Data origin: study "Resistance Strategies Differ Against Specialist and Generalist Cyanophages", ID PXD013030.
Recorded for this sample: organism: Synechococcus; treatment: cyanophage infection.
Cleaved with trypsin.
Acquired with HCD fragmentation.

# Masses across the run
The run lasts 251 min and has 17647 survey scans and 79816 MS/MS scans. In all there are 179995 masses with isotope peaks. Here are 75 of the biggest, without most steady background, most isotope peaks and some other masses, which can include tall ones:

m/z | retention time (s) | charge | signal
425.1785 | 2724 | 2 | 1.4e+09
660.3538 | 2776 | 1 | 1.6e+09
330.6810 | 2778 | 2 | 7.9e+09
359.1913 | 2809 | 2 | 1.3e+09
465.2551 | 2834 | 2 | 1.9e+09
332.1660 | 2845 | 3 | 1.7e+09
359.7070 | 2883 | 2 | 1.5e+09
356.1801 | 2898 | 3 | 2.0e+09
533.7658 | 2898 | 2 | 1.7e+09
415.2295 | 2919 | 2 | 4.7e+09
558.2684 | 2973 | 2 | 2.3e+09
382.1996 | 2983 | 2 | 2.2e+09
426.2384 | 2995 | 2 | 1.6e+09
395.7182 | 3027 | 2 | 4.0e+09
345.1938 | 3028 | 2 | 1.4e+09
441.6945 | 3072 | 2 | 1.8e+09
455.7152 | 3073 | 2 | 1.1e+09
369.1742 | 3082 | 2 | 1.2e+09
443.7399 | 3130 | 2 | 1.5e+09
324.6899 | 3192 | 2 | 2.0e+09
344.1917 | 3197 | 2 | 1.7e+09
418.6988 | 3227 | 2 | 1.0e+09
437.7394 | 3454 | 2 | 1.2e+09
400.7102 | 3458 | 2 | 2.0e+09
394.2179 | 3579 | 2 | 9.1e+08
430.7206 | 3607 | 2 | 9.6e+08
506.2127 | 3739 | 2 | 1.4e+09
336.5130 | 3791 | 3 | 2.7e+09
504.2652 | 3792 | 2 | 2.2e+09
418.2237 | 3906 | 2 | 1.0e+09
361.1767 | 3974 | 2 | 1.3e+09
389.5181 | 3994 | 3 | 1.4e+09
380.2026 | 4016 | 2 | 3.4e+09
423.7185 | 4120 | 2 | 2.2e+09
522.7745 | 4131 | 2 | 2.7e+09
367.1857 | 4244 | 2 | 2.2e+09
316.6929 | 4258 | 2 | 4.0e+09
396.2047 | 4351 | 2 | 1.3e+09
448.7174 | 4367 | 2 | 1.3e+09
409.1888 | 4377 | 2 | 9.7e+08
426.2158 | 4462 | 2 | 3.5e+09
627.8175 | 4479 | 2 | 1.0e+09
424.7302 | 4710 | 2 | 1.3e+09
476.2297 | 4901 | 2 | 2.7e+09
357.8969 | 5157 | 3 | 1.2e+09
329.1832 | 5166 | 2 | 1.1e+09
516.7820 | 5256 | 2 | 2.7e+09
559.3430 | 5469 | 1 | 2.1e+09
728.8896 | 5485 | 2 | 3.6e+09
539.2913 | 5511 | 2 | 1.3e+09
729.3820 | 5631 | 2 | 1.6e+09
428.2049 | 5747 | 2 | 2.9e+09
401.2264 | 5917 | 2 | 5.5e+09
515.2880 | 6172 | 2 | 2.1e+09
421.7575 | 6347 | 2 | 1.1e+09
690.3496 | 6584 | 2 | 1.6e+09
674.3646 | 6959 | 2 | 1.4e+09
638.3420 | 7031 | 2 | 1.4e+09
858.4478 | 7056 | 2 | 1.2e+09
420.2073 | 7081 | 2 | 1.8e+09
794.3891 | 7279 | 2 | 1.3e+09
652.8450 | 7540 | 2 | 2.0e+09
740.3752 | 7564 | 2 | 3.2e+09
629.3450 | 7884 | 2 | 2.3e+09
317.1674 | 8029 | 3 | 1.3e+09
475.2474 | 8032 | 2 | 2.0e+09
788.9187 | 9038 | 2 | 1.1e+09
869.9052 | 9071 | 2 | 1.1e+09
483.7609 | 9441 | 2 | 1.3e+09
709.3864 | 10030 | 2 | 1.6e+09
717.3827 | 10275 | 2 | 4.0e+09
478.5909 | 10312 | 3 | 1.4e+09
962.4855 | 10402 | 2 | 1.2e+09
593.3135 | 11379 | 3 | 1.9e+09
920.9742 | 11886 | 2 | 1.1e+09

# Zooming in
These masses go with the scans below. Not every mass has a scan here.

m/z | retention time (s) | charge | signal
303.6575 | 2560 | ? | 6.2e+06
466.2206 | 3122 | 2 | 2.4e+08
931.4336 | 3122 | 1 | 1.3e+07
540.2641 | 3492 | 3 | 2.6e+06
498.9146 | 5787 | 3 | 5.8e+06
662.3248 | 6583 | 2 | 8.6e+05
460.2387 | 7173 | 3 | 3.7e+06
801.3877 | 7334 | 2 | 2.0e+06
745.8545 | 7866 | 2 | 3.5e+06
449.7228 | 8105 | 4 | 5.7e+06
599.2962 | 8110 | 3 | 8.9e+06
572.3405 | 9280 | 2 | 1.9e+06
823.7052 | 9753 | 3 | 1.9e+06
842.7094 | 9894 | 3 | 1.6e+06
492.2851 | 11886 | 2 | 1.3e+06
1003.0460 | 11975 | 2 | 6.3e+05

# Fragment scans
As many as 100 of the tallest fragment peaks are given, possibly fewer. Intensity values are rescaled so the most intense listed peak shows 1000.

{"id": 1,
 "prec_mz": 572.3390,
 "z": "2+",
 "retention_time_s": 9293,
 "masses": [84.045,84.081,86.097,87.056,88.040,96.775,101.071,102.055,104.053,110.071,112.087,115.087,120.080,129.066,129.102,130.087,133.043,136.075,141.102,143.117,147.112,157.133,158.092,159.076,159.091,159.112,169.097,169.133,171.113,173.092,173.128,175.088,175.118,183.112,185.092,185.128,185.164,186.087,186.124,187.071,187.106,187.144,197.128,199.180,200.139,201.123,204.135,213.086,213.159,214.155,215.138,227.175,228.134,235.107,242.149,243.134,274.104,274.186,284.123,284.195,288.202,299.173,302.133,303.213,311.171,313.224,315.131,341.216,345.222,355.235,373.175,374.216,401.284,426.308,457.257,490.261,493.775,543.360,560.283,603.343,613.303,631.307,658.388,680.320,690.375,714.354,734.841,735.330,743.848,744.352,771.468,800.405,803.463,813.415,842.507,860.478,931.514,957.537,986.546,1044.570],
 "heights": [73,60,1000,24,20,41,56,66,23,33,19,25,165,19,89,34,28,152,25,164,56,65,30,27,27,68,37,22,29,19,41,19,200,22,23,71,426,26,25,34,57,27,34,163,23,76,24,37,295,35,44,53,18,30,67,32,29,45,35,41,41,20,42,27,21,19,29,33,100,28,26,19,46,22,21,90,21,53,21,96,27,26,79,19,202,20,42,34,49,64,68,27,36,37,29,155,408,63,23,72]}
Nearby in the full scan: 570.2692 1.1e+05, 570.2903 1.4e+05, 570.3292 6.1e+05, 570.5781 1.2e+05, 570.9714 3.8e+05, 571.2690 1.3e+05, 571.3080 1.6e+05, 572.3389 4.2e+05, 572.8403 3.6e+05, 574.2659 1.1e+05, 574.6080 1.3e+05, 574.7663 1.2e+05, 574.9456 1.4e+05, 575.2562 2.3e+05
Candidate sequences:
- VLAGLSISEVR: high
Annotation: Imm-E-H2O at 84.045, Imm-L/I at 86.097, internal AG-CO at 101.071, Imm-E at 102.055, Imm-R-NH3 at 112.087, internal AG at 129.066, internal GL-CO at 143.117, internal LA-CO at 157.133, y1-NH3 at 158.092, internal GL at 171.113, internal LS-CO at 173.128, y1 at 175.118, internal LS-H2O at 183.112, internal LA at 185.128, a2 at 185.164, internal LS at 201.123, b2 at 213.159, internal LAG at 242.149, y2 at 274.186, b3 at 284.195, a4 at 313.224, b4 at 341.216, internal LAGL at 355.235, y9-H2O 2+ at 457.257, y4 at 490.261, y5 at 603.343, y6 at 690.375, y7 at 803.463, y8 at 860.478, y9 at 931.514

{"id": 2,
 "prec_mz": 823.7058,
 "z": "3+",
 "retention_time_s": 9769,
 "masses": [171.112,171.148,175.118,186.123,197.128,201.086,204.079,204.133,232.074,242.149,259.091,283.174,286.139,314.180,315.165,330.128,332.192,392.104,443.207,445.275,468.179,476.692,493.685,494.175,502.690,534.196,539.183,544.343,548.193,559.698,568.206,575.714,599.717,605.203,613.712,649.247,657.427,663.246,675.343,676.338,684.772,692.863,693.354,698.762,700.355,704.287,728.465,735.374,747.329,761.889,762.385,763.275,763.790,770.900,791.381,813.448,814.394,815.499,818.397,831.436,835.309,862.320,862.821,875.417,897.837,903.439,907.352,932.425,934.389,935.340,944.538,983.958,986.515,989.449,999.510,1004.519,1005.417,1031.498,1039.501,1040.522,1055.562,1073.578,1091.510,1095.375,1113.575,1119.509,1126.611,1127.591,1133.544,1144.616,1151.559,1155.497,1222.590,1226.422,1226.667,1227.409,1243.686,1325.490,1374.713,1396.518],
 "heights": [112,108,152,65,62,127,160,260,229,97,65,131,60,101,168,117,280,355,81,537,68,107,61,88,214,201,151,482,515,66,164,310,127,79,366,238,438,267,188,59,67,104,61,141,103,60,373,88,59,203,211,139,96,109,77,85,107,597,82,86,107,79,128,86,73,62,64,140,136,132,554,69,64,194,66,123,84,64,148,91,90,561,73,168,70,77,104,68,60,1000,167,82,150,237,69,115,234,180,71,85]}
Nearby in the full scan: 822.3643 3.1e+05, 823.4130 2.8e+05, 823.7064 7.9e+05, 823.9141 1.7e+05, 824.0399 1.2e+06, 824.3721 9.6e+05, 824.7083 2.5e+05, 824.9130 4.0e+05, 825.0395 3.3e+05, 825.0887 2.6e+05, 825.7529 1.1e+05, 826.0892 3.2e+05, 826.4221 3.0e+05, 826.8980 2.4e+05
Candidate sequences:
- C(cam)AC(cam)PK(cam)C(cam)TC(cam)MVAEESAIVLQGK: medium
Annotation: internal VA at 171.112, y2-H2O at 186.123, internal AE at 201.086, a2 at 204.079, y2 at 204.133, b2 at 232.074, internal LQ at 242.149, internal EE at 259.091, internal PK(cam) at 283.174, y3-H2O at 314.180, y3-NH3 at 315.165, internal AEE at 330.128, y3 at 332.192, b3 at 392.104, internal C(cam)PK(cam) at 443.207, y4 at 445.275, b7 2+ at 468.179, b8-H2O 2+ at 539.183, y5 at 544.343, b8 2+ at 548.193, b9-NH3 2+ at 605.203, b9 2+ at 613.712, y6 at 657.427, b10 2+ at 663.246, b11 2+ at 698.762, internal PK(cam)C(cam)TC(cam) at 704.287, y7 at 728.465, y8 at 815.499, y15 2+ at 818.397, b14-H2O 2+ at 862.320, b14-H2O 2+ 13C at 862.821, b15-H2O 2+ at 897.837, a7 at 907.352, b7 at 935.340, y9 at 944.538, y18 2+ at 1039.501, y10-H2O at 1055.562, y10 at 1073.578, b8 at 1095.375, y19 2+ at 1119.509, y11-H2O at 1126.611, y11-NH3 at 1127.591, y11 at 1144.616, b9 at 1226.422, y12-NH3 at 1226.667, y12 at 1243.686, b10 at 1325.490, y13 at 1374.713, b11 at 1396.518

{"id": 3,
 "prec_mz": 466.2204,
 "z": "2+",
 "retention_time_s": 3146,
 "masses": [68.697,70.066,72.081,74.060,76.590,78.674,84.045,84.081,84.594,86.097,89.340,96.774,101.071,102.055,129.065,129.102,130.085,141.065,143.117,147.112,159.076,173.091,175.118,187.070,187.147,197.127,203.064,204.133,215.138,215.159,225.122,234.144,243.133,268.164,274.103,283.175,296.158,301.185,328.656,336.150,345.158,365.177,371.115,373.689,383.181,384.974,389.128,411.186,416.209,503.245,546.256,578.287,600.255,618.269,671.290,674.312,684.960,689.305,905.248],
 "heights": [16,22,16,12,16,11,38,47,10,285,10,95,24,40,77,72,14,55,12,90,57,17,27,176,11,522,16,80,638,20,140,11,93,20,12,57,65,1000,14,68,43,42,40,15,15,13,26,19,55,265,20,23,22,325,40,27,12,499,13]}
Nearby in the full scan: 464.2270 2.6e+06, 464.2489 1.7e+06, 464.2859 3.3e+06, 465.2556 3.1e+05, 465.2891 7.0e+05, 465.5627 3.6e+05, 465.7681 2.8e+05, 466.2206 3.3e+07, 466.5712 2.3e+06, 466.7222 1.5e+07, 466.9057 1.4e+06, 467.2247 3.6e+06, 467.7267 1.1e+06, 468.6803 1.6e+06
Candidate sequences:
- EIADSDPGK: high
Annotation: Imm-P at 70.066, Imm-E-H2O at 84.045, Imm-K-NH3 at 84.081, Imm-L/I at 86.097, a1 at 102.055, y1-H2O at 129.102, y1-NH3 at 130.085, y1 at 147.112, internal AD-CO at 159.076, internal AD at 187.070, internal DS at 203.064, y2 at 204.133, a2 at 215.138, b2-H2O at 225.122, b2 at 243.133, internal ADS at 274.103, y3-H2O at 283.175, b3-H2O at 296.158, y3 at 301.185, y7-H2O 2+ at 336.150, y7 2+ at 345.158, internal ADSD at 389.128, b4-H2O at 411.186, y4 at 416.209, y5 at 503.245, y6-H2O at 600.255, y6 at 618.269, y7-H2O at 671.290, y7 at 689.305

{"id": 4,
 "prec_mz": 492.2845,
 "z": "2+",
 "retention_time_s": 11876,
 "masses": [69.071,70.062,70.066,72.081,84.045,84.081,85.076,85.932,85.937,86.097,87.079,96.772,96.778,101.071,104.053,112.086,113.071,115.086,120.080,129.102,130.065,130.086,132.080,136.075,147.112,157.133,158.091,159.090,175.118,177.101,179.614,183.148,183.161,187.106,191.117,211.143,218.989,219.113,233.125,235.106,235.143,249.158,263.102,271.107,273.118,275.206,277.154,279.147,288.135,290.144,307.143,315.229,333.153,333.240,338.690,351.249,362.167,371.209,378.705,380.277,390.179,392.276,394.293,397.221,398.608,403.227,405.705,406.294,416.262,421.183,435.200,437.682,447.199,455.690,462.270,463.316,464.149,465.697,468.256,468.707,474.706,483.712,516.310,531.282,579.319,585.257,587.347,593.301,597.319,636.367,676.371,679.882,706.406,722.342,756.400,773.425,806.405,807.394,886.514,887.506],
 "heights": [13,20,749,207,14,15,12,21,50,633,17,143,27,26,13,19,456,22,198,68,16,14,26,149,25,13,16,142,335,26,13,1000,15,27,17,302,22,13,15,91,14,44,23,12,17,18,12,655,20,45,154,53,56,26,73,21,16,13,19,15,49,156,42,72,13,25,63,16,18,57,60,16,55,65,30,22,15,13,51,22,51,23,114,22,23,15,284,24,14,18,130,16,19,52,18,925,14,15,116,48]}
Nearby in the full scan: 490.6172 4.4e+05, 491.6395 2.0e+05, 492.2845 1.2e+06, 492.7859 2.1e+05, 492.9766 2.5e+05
Candidate sequences:
- PIWALLDR: high
Annotation: Imm-P at 70.066, Imm-L/I at 86.097, Imm-R-NH3 at 112.086, y1-NH3 at 158.091, Imm-W at 159.090, y1 at 175.118, a2 at 183.148, b2 at 211.143, y2-NH3 at 273.118, y2 at 290.144, y6-NH3 2+ at 378.705, b3 at 397.221, y3 at 403.227, b4 at 468.256, y4 at 516.310, y5 at 587.347, y6-NH3 at 756.400, y6 at 773.425, y7 at 886.514

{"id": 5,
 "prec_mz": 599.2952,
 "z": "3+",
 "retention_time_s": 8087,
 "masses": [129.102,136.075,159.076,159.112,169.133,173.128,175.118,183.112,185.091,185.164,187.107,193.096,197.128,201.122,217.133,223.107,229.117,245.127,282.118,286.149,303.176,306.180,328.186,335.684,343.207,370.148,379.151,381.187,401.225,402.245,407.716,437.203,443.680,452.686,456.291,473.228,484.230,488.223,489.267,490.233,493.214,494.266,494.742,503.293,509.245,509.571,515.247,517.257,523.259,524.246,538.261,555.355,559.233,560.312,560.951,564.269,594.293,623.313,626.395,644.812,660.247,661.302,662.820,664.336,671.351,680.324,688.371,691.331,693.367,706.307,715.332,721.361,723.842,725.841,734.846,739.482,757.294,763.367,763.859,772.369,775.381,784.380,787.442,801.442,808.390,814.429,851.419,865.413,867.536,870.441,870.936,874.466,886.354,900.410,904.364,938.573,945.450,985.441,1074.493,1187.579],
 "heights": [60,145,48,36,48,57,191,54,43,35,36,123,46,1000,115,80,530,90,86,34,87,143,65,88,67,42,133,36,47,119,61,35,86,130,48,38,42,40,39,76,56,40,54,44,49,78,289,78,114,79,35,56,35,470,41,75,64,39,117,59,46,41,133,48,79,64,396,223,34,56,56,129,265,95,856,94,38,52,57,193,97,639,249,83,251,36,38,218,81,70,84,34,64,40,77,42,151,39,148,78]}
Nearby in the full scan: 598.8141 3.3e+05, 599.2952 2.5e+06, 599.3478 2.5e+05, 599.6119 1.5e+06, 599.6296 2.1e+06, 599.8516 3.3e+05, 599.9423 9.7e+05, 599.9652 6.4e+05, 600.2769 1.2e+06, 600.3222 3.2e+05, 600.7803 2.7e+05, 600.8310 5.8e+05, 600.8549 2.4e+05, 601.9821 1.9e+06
Candidate sequences:
- DLVSGHLEHSGFDVQR: high
Annotation: internal VS-CO at 159.112, y1 at 175.118, internal VS at 187.107, a2 at 201.122, b2 at 229.117, internal SGH at 282.118, y2-NH3 at 286.149, y2 at 303.176, b3 at 328.186, internal VSGH at 381.187, y3 at 402.245, y8 2+ at 473.228, y13 3+ at 490.233, b9 2+ at 494.742, y14 3+ at 523.259, b10 2+ at 538.261, y15 3+ at 560.951, y10 2+ at 594.293, y11 2+ at 662.820, y5 at 664.336, y12 2+ at 691.331, y6 at 721.361, y13-H2O 2+ at 725.841, y13 2+ at 734.846, y14-H2O 2+ at 775.381, y14 2+ at 784.380, y7 at 808.390, b8 at 851.419, y8 at 945.450, y9 at 1074.493, y10 at 1187.579
Likely interfering peptide: SATAGALAVIPAR (2+, m/z 599.35): b2 at 159.076, y3 at 343.207, y4 at 456.291, y5 at 555.355, y6 at 626.395, y7 at 739.482, y9 at 867.536, y10 at 938.573

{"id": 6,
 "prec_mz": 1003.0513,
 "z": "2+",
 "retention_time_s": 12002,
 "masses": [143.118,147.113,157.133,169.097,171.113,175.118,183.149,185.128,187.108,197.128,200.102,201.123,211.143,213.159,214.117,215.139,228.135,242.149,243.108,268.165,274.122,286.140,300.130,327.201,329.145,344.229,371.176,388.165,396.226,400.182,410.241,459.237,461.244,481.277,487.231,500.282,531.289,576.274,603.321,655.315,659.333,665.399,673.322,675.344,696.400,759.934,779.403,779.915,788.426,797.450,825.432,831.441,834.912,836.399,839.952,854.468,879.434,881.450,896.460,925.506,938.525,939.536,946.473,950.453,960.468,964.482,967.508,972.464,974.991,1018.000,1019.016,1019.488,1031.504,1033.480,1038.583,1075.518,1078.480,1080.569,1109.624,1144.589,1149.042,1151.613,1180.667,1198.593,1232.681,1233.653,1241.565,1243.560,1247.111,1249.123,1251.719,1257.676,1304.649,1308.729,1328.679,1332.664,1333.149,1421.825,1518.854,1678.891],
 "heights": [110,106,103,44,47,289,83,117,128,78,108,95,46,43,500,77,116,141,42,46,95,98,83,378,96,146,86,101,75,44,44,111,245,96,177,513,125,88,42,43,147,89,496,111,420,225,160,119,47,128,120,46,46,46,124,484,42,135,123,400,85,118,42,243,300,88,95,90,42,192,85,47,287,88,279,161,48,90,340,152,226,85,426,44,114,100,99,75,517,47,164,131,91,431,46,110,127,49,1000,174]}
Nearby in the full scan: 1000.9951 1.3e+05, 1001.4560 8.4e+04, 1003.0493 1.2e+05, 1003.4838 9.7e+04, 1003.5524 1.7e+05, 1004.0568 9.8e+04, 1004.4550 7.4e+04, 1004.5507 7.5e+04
Candidate sequences:
- VNIC(cam)PLGAAALAGTPVPIDR: high
Annotation: internal LG-CO at 143.118, internal AL-CO at 157.133, internal LG at 171.113, y1 at 175.118, internal PL-CO at 183.149, internal AL at 185.128, internal PV at 197.128, internal GAA at 200.102, internal PL at 211.143, b2 at 214.117, internal NI at 228.135, internal LGA at 242.149, internal PLG at 268.165, internal IC(cam) at 274.122, b3 at 327.201, internal IC(cam)P at 371.176, internal NIC(cam) at 388.165, internal PLGAA at 410.241, a4 at 459.237, internal PLGAAA at 481.277, b4 at 487.231, y4 at 500.282, y6 at 696.400, y16 2+ at 759.934, y7 at 797.450, b8 at 825.432, y17-NH3 2+ at 831.441, y17 2+ at 839.952, y8 at 854.468, b9-NH3 at 879.434, b9 at 896.460, y9 at 925.506, b10 at 967.508, y10 at 1038.583, b11 at 1080.569, y11 at 1109.624, b12 at 1151.613, y12 at 1180.667, y13 at 1251.719, y14 at 1308.729, y15 at 1421.825, y16 at 1518.854, y17 at 1678.891

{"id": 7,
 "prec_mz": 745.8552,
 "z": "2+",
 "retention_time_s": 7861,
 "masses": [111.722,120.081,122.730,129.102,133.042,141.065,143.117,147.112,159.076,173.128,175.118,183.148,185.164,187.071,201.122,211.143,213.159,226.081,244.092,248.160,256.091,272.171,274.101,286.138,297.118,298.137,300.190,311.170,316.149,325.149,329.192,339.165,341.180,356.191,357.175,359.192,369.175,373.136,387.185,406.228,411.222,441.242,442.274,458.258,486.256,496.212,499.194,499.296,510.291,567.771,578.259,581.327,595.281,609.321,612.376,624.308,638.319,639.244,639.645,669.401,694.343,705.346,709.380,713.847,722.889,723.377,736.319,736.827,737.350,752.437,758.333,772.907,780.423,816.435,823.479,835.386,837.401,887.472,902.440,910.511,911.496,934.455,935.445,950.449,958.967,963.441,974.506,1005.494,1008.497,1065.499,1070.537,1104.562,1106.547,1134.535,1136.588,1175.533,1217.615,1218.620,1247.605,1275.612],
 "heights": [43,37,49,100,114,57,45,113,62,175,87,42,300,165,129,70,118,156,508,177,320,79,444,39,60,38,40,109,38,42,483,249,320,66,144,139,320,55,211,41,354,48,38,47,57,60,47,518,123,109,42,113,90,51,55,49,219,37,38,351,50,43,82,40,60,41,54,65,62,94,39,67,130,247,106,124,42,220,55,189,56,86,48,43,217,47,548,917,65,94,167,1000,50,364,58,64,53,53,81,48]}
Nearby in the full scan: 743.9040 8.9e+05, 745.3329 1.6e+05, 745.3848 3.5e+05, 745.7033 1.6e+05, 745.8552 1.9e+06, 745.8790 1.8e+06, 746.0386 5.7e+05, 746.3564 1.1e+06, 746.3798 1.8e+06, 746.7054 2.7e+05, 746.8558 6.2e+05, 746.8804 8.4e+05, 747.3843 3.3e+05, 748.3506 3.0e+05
Candidate sequences:
- ENLC(cam)SAM(ox)GIGIGPR: high
Annotation: Imm-C(cam) at 133.042, y1 at 175.118, b2-H2O at 226.081, b2 at 244.092, y2 at 272.171, y3 at 329.192, b3-H2O at 339.165, b3 at 357.175, y4 at 442.274, b4-H2O at 499.194, y5 at 499.296, y11 2+ at 567.771, y6 at 612.376, y12 2+ at 624.308, y7 at 669.401, y8-CH4SO at 752.437, y8 at 816.435, y9-CH4SO at 823.479, y9 at 887.472, y10-CH4SO at 910.511, y10 at 974.506, y11-CH4SO at 1070.537, y11 at 1134.535

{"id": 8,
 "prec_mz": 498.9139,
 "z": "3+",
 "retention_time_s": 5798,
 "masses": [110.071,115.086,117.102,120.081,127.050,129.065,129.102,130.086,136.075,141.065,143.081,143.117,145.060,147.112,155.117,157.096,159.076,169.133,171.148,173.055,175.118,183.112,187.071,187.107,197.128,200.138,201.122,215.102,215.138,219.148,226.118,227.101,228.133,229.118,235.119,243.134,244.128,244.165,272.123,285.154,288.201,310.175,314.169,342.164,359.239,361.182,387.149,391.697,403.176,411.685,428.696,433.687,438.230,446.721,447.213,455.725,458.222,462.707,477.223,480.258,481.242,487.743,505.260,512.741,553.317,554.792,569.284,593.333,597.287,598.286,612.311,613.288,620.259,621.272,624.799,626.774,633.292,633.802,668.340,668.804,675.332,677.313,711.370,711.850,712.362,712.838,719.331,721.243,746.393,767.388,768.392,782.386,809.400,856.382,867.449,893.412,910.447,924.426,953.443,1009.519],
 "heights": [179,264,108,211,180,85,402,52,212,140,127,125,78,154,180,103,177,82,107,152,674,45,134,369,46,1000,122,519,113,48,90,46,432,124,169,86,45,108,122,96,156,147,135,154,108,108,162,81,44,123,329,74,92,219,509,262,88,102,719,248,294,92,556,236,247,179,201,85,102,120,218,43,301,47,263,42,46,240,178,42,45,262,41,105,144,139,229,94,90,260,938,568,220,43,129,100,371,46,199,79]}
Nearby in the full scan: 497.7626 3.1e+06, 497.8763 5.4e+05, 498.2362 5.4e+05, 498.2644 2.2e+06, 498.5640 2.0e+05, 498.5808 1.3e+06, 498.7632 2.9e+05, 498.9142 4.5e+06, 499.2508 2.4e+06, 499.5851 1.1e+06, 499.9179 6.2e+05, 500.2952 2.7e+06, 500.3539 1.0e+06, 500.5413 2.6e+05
Candidate sequences:
- GDVDVVQNDGHALR: high
Annotation: Imm-H at 110.071, a2 at 145.060, b2 at 173.055, y1 at 175.118, a3 at 244.128, b3 at 272.123, y2 at 288.201, internal VDV at 314.169, y3 at 359.239, b4 at 387.149, y7 2+ at 391.697, y8-H2O 2+ at 446.721, y8-NH3 2+ at 447.213, y8 2+ at 455.725, y9 2+ at 505.260, y5 at 553.317, y10 2+ at 554.792, y11 2+ at 612.311, y6 at 668.340, y7 at 782.386, y8-NH3 at 893.412, y8 at 910.447, y9 at 1009.519

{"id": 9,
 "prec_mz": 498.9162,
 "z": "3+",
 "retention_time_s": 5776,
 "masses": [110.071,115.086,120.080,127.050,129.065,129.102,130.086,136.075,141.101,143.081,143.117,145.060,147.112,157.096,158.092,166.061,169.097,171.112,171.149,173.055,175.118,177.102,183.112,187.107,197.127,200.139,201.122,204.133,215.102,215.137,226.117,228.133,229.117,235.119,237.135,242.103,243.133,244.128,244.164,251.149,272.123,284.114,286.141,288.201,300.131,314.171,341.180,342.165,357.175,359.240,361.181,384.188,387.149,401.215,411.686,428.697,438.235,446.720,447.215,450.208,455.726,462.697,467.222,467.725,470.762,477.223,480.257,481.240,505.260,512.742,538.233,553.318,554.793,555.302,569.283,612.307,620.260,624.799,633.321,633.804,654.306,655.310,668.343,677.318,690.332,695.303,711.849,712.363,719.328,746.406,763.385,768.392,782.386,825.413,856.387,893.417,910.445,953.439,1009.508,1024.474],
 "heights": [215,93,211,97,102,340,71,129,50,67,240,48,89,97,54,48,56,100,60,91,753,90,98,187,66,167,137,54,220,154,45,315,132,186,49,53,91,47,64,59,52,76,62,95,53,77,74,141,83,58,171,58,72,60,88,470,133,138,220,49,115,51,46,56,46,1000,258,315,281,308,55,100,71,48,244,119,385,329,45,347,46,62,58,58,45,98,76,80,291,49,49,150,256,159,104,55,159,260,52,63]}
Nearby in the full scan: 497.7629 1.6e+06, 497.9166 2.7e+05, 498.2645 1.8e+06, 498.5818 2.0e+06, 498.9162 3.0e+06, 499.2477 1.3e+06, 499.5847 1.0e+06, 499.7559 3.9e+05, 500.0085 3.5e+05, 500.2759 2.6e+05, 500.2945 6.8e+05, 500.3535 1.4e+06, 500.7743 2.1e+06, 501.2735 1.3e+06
Same precursor as scan 8 and at about the same time. Shared peaks include scan 8's y6, y7, y8, y8 2+, y9, y9 2+, y10 2+ and y11 2+.
Candidate sequences:
- GDVDVVQNDGHALR: high
Annotation: Imm-H at 110.071, a2 at 145.060, y1-NH3 at 158.092, b2 at 173.055, y1 at 175.118, a3 at 244.128, b3 at 272.123, y2 at 288.201, internal VDV at 314.171, y3 at 359.240, b4 at 387.149, y8-H2O 2+ at 446.720, y8-NH3 2+ at 447.215, y8 2+ at 455.726, y9 2+ at 505.260, y5 at 553.318, y10 2+ at 554.793, y11 2+ at 612.307, y6 at 668.343, y7 at 782.386, y8-NH3 at 893.417, y8 at 910.445, y9 at 1009.508
Likely interfering peptide: AGVEIAPHVGSDGER (3+, m/z 498.58): b2 at 129.065, b3 at 228.133, b4 at 357.175, y3 at 361.181, y6 at 620.260, y7 at 719.328, y8 at 856.387, y9 at 953.439, y10 at 1024.474

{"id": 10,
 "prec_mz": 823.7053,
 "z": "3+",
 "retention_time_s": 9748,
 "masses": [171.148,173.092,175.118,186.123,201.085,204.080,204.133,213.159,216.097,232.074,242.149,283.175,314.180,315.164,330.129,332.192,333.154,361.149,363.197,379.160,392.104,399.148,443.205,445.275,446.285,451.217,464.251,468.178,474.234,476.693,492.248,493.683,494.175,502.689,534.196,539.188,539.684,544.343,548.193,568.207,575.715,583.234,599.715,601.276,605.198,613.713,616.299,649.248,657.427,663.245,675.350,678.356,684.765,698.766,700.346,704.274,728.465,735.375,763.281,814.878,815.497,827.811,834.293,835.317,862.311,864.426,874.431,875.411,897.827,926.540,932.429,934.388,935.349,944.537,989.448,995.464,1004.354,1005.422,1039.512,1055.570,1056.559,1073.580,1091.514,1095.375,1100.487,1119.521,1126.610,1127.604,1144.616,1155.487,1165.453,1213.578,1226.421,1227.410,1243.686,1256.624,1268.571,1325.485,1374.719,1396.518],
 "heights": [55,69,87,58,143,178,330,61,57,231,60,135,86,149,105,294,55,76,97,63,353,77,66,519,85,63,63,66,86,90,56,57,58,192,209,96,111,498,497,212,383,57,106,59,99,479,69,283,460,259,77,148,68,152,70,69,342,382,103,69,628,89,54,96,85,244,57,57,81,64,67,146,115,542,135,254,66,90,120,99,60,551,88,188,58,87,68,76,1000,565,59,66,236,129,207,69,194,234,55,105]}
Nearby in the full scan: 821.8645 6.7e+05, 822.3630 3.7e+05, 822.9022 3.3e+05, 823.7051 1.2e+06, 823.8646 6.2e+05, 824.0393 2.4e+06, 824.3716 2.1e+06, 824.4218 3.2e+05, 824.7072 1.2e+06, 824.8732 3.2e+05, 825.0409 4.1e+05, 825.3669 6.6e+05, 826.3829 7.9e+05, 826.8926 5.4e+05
Candidate sequences:
- C(cam)AC(cam)PK(cam)C(cam)TC(cam)MVAEESAIVLQGK: medium
Annotation: internal AE-CO at 173.092, y2-H2O at 186.123, internal AE at 201.085, a2 at 204.080, y2 at 204.133, internal IV at 213.159, b2 at 232.074, internal LQ at 242.149, internal PK(cam) at 283.175, y3-H2O at 314.180, y3-NH3 at 315.164, internal AEE at 330.129, y3 at 332.192, b3 at 392.104, internal C(cam)PK(cam) at 443.205, y4 at 445.275, b7 2+ at 468.178, b8-H2O 2+ at 539.188, b8-NH3 2+ at 539.684, y5 at 544.343, b8 2+ at 548.193, b9-NH3 2+ at 605.198, b9 2+ at 613.713, y6 at 657.427, b10 2+ at 663.245, b11 2+ at 698.766, y7 at 728.465, b12 2+ at 763.281, y8 at 815.497, b13 2+ at 827.811, internal PK(cam)C(cam)TC(cam)M at 835.317, b14-H2O 2+ at 862.311, b7 at 935.349, y9 at 944.537, y18 2+ at 1039.512, y10-H2O at 1055.570, y10-NH3 at 1056.559, y10 at 1073.580, b8 at 1095.375, y19 2+ at 1119.521, y11-H2O at 1126.610, y11-H2O 13C at 1127.604, y11 at 1144.616, b9 at 1226.421, y12 at 1243.686, b10 at 1325.485, y13 at 1374.719, b11 at 1396.518

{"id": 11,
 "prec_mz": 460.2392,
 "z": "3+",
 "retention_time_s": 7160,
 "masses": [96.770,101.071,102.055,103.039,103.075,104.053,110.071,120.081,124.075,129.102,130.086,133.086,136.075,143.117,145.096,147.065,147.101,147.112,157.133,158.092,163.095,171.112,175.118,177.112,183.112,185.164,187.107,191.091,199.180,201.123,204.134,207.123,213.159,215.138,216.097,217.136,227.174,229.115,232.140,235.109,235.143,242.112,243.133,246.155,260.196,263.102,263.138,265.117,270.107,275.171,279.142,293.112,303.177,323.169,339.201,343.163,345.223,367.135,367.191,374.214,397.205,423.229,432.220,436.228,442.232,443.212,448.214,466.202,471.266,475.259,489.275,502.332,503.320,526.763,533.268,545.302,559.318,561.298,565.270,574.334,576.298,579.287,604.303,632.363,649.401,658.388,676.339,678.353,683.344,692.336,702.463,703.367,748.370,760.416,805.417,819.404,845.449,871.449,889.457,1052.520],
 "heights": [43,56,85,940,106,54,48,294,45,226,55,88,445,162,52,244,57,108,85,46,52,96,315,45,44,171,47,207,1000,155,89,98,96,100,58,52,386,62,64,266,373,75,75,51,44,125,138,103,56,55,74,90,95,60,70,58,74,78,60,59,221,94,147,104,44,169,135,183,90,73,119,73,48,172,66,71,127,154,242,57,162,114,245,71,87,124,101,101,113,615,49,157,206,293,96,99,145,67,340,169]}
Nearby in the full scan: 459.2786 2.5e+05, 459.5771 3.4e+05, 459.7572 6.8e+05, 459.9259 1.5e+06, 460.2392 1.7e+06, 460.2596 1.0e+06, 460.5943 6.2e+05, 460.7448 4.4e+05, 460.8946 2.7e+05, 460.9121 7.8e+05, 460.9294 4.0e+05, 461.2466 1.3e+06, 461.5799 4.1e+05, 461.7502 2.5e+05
Candidate sequences:
- (cam)-GLHAPELADSVGR: very low
- GLH(cam)APELADSVGR: very low
The fragments leave the site open.
Annotation (top candidate): Imm-E at 102.055, Imm-H at 110.071, y1-NH3 at 158.092, y1 at 175.118, y2 at 232.140, b4 at 436.228, y5 at 533.268, y11 2+ at 576.298, y6 at 604.303

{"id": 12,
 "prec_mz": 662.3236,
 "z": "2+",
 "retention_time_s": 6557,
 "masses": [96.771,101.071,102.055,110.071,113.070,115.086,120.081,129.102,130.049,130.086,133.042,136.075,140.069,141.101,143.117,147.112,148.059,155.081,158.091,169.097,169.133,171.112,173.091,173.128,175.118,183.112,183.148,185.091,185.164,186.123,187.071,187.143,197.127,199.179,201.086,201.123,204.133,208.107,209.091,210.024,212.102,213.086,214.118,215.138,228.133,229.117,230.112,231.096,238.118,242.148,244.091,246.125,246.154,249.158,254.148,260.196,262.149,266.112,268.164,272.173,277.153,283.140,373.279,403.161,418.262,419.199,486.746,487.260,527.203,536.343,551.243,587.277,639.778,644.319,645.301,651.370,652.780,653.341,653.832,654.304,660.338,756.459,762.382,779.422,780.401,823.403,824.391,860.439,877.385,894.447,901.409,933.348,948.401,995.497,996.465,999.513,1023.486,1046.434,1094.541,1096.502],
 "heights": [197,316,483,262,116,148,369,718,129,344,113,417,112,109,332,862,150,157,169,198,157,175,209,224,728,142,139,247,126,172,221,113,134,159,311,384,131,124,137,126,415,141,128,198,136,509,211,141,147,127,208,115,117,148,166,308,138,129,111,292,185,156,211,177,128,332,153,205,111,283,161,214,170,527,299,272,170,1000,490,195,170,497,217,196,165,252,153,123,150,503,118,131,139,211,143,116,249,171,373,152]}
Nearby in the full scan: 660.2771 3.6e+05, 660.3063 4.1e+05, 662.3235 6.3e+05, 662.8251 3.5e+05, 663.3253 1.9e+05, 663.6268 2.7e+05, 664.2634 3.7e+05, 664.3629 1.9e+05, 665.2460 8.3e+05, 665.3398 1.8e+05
Candidate sequences:
- QTAEDQN(deam)YLIK: high
Annotation: a1 at 101.071, Imm-E at 102.055, y1-H2O at 129.102, y1-NH3 at 130.086, Imm-Y at 136.075, y1 at 147.112, b2-H2O at 212.102, b2-NH3 at 213.086, b2 at 230.112, y2 at 260.196, b3-H2O at 283.140, y3 at 373.279, b5-H2O at 527.203, y4 at 536.343, y5 at 651.370, y6 at 779.422, y7 at 894.447, b8-H2O at 933.348, y8 at 1023.486, b9-H2O at 1046.434, y9 at 1094.541

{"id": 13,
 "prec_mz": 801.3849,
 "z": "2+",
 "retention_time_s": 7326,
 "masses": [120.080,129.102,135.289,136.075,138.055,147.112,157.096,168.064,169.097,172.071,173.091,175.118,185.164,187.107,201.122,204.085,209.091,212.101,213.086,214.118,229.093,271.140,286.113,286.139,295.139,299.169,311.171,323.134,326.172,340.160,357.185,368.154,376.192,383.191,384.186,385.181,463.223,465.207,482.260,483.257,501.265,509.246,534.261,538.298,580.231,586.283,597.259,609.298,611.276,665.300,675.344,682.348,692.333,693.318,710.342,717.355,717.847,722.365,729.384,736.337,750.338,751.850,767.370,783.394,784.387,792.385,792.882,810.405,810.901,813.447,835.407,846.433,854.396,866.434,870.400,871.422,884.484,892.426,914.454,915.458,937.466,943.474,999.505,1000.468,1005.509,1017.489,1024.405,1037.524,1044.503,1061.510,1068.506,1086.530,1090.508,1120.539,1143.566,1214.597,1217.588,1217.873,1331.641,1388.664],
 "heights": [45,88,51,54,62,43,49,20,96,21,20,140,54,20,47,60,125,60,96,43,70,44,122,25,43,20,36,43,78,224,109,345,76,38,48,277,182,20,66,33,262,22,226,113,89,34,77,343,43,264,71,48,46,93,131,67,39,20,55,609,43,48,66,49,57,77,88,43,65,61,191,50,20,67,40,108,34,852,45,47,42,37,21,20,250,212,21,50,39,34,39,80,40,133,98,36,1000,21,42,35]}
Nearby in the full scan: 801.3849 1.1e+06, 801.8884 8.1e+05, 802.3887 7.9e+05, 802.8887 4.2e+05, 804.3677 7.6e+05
Candidate sequences:
- VGGGNPDLGVAMASSNR: high
Annotation: a2 at 129.102, b2 at 157.096, internal GN at 172.071, y1 at 175.118, internal NP at 212.101, internal PD at 213.086, b3 at 214.118, internal GGN at 229.093, b4 at 271.140, internal GGGN at 286.113, internal DLG at 286.139, internal PDL at 326.172, a5 at 357.185, b5-NH3 at 368.154, y3 at 376.192, internal PDLG at 383.191, b5 at 385.181, y4 at 463.223, b6-NH3 at 465.207, internal PDLGV at 482.260, y5 at 534.261, b7-NH3 at 580.231, b7 at 597.259, y12 2+ at 609.298, y6 at 665.300, a8 at 682.348, b8-H2O at 692.333, b8-NH3 at 693.318, b8 at 710.342, y7 at 736.337, b9-NH3 at 750.338, y16 2+ at 751.850, b9 at 767.370, p-H2O 2+ at 792.385, p-H2O 2+ 13C at 792.882, y8 at 835.407, b10 at 866.434, y9 at 892.426, b11 at 937.466, y10 at 1005.509, b12 at 1068.506, y11 at 1120.539, y12 at 1217.588, y13 at 1331.641

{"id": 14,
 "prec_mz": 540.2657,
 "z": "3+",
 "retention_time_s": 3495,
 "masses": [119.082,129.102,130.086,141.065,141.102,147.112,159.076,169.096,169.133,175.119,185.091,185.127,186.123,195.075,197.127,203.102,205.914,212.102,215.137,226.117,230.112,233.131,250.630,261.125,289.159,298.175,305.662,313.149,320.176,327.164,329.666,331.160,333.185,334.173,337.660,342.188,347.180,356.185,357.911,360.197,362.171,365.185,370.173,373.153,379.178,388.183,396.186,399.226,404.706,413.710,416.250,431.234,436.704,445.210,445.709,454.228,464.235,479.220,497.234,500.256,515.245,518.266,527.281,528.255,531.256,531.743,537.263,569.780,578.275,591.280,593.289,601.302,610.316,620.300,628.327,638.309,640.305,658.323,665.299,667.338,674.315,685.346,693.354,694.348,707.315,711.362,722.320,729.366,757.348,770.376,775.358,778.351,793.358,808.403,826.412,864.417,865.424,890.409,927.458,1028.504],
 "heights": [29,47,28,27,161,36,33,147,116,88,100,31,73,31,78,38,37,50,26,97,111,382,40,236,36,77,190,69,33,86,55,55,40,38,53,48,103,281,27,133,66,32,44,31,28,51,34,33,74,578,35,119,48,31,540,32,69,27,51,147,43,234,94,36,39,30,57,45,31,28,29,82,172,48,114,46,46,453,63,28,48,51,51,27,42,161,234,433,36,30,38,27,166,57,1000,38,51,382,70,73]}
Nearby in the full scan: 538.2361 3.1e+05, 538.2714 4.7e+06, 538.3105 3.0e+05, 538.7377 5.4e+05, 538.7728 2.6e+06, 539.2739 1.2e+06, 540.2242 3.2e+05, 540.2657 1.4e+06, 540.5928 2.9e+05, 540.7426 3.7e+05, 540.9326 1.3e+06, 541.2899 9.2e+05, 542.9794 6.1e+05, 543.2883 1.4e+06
Candidate sequences: none found

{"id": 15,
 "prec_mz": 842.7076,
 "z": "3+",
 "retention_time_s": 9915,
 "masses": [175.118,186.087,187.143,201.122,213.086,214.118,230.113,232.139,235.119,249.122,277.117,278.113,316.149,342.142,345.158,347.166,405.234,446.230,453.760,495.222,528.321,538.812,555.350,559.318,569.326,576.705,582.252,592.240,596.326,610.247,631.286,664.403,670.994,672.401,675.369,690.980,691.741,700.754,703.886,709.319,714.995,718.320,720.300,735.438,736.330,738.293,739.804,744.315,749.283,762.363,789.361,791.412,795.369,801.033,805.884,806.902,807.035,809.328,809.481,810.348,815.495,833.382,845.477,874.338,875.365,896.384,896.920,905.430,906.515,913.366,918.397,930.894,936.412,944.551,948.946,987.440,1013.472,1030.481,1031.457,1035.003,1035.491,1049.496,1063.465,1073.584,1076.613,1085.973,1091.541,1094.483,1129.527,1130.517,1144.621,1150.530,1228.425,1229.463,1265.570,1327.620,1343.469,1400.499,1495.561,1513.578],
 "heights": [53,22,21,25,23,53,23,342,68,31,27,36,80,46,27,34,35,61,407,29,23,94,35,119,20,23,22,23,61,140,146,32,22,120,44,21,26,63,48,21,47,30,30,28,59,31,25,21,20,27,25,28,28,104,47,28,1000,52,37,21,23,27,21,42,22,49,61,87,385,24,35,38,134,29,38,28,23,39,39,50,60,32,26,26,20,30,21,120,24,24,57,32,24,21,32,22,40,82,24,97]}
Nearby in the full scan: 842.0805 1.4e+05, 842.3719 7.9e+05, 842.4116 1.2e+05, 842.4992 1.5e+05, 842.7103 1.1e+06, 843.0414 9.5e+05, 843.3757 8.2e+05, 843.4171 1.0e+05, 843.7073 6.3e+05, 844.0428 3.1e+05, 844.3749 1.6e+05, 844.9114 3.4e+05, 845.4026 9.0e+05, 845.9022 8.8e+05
Candidate sequences:
- C(cam)AC(cam)PKC(cam)TC(cam)MVAEESAIVLQGK(glut): low
Annotation: y3 at 446.230, y4 at 559.318, y20 3+ at 789.361

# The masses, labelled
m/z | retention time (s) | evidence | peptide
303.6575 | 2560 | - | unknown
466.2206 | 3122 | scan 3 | EIADSDPGK
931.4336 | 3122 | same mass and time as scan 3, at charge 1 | EIADSDPGK
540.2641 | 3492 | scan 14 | unknown
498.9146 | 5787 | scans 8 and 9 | GDVDVVQNDGHALR
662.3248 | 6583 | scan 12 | QTAEDQN(deam)YLIK
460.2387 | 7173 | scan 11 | (cam)-GLHAPELADSVGR (only a guess)
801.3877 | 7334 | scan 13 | VGGGNPDLGVAMASSNR
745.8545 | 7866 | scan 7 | ENLC(cam)SAM(ox)GIGIGPR
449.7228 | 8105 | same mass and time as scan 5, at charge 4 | DLVSGHLEHSGFDVQR
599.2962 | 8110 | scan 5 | DLVSGHLEHSGFDVQR
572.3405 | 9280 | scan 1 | VLAGLSISEVR
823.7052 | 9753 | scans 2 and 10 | C(cam)AC(cam)PK(cam)C(cam)TC(cam)MVAEESAIVLQGK (uncertain)
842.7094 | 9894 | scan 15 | C(cam)AC(cam)PKC(cam)TC(cam)MVAEESAIVLQGK(glut) (only a guess)
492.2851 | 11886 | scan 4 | PIWALLDR
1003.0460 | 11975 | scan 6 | VNIC(cam)PLGAAALAGTPVPIDR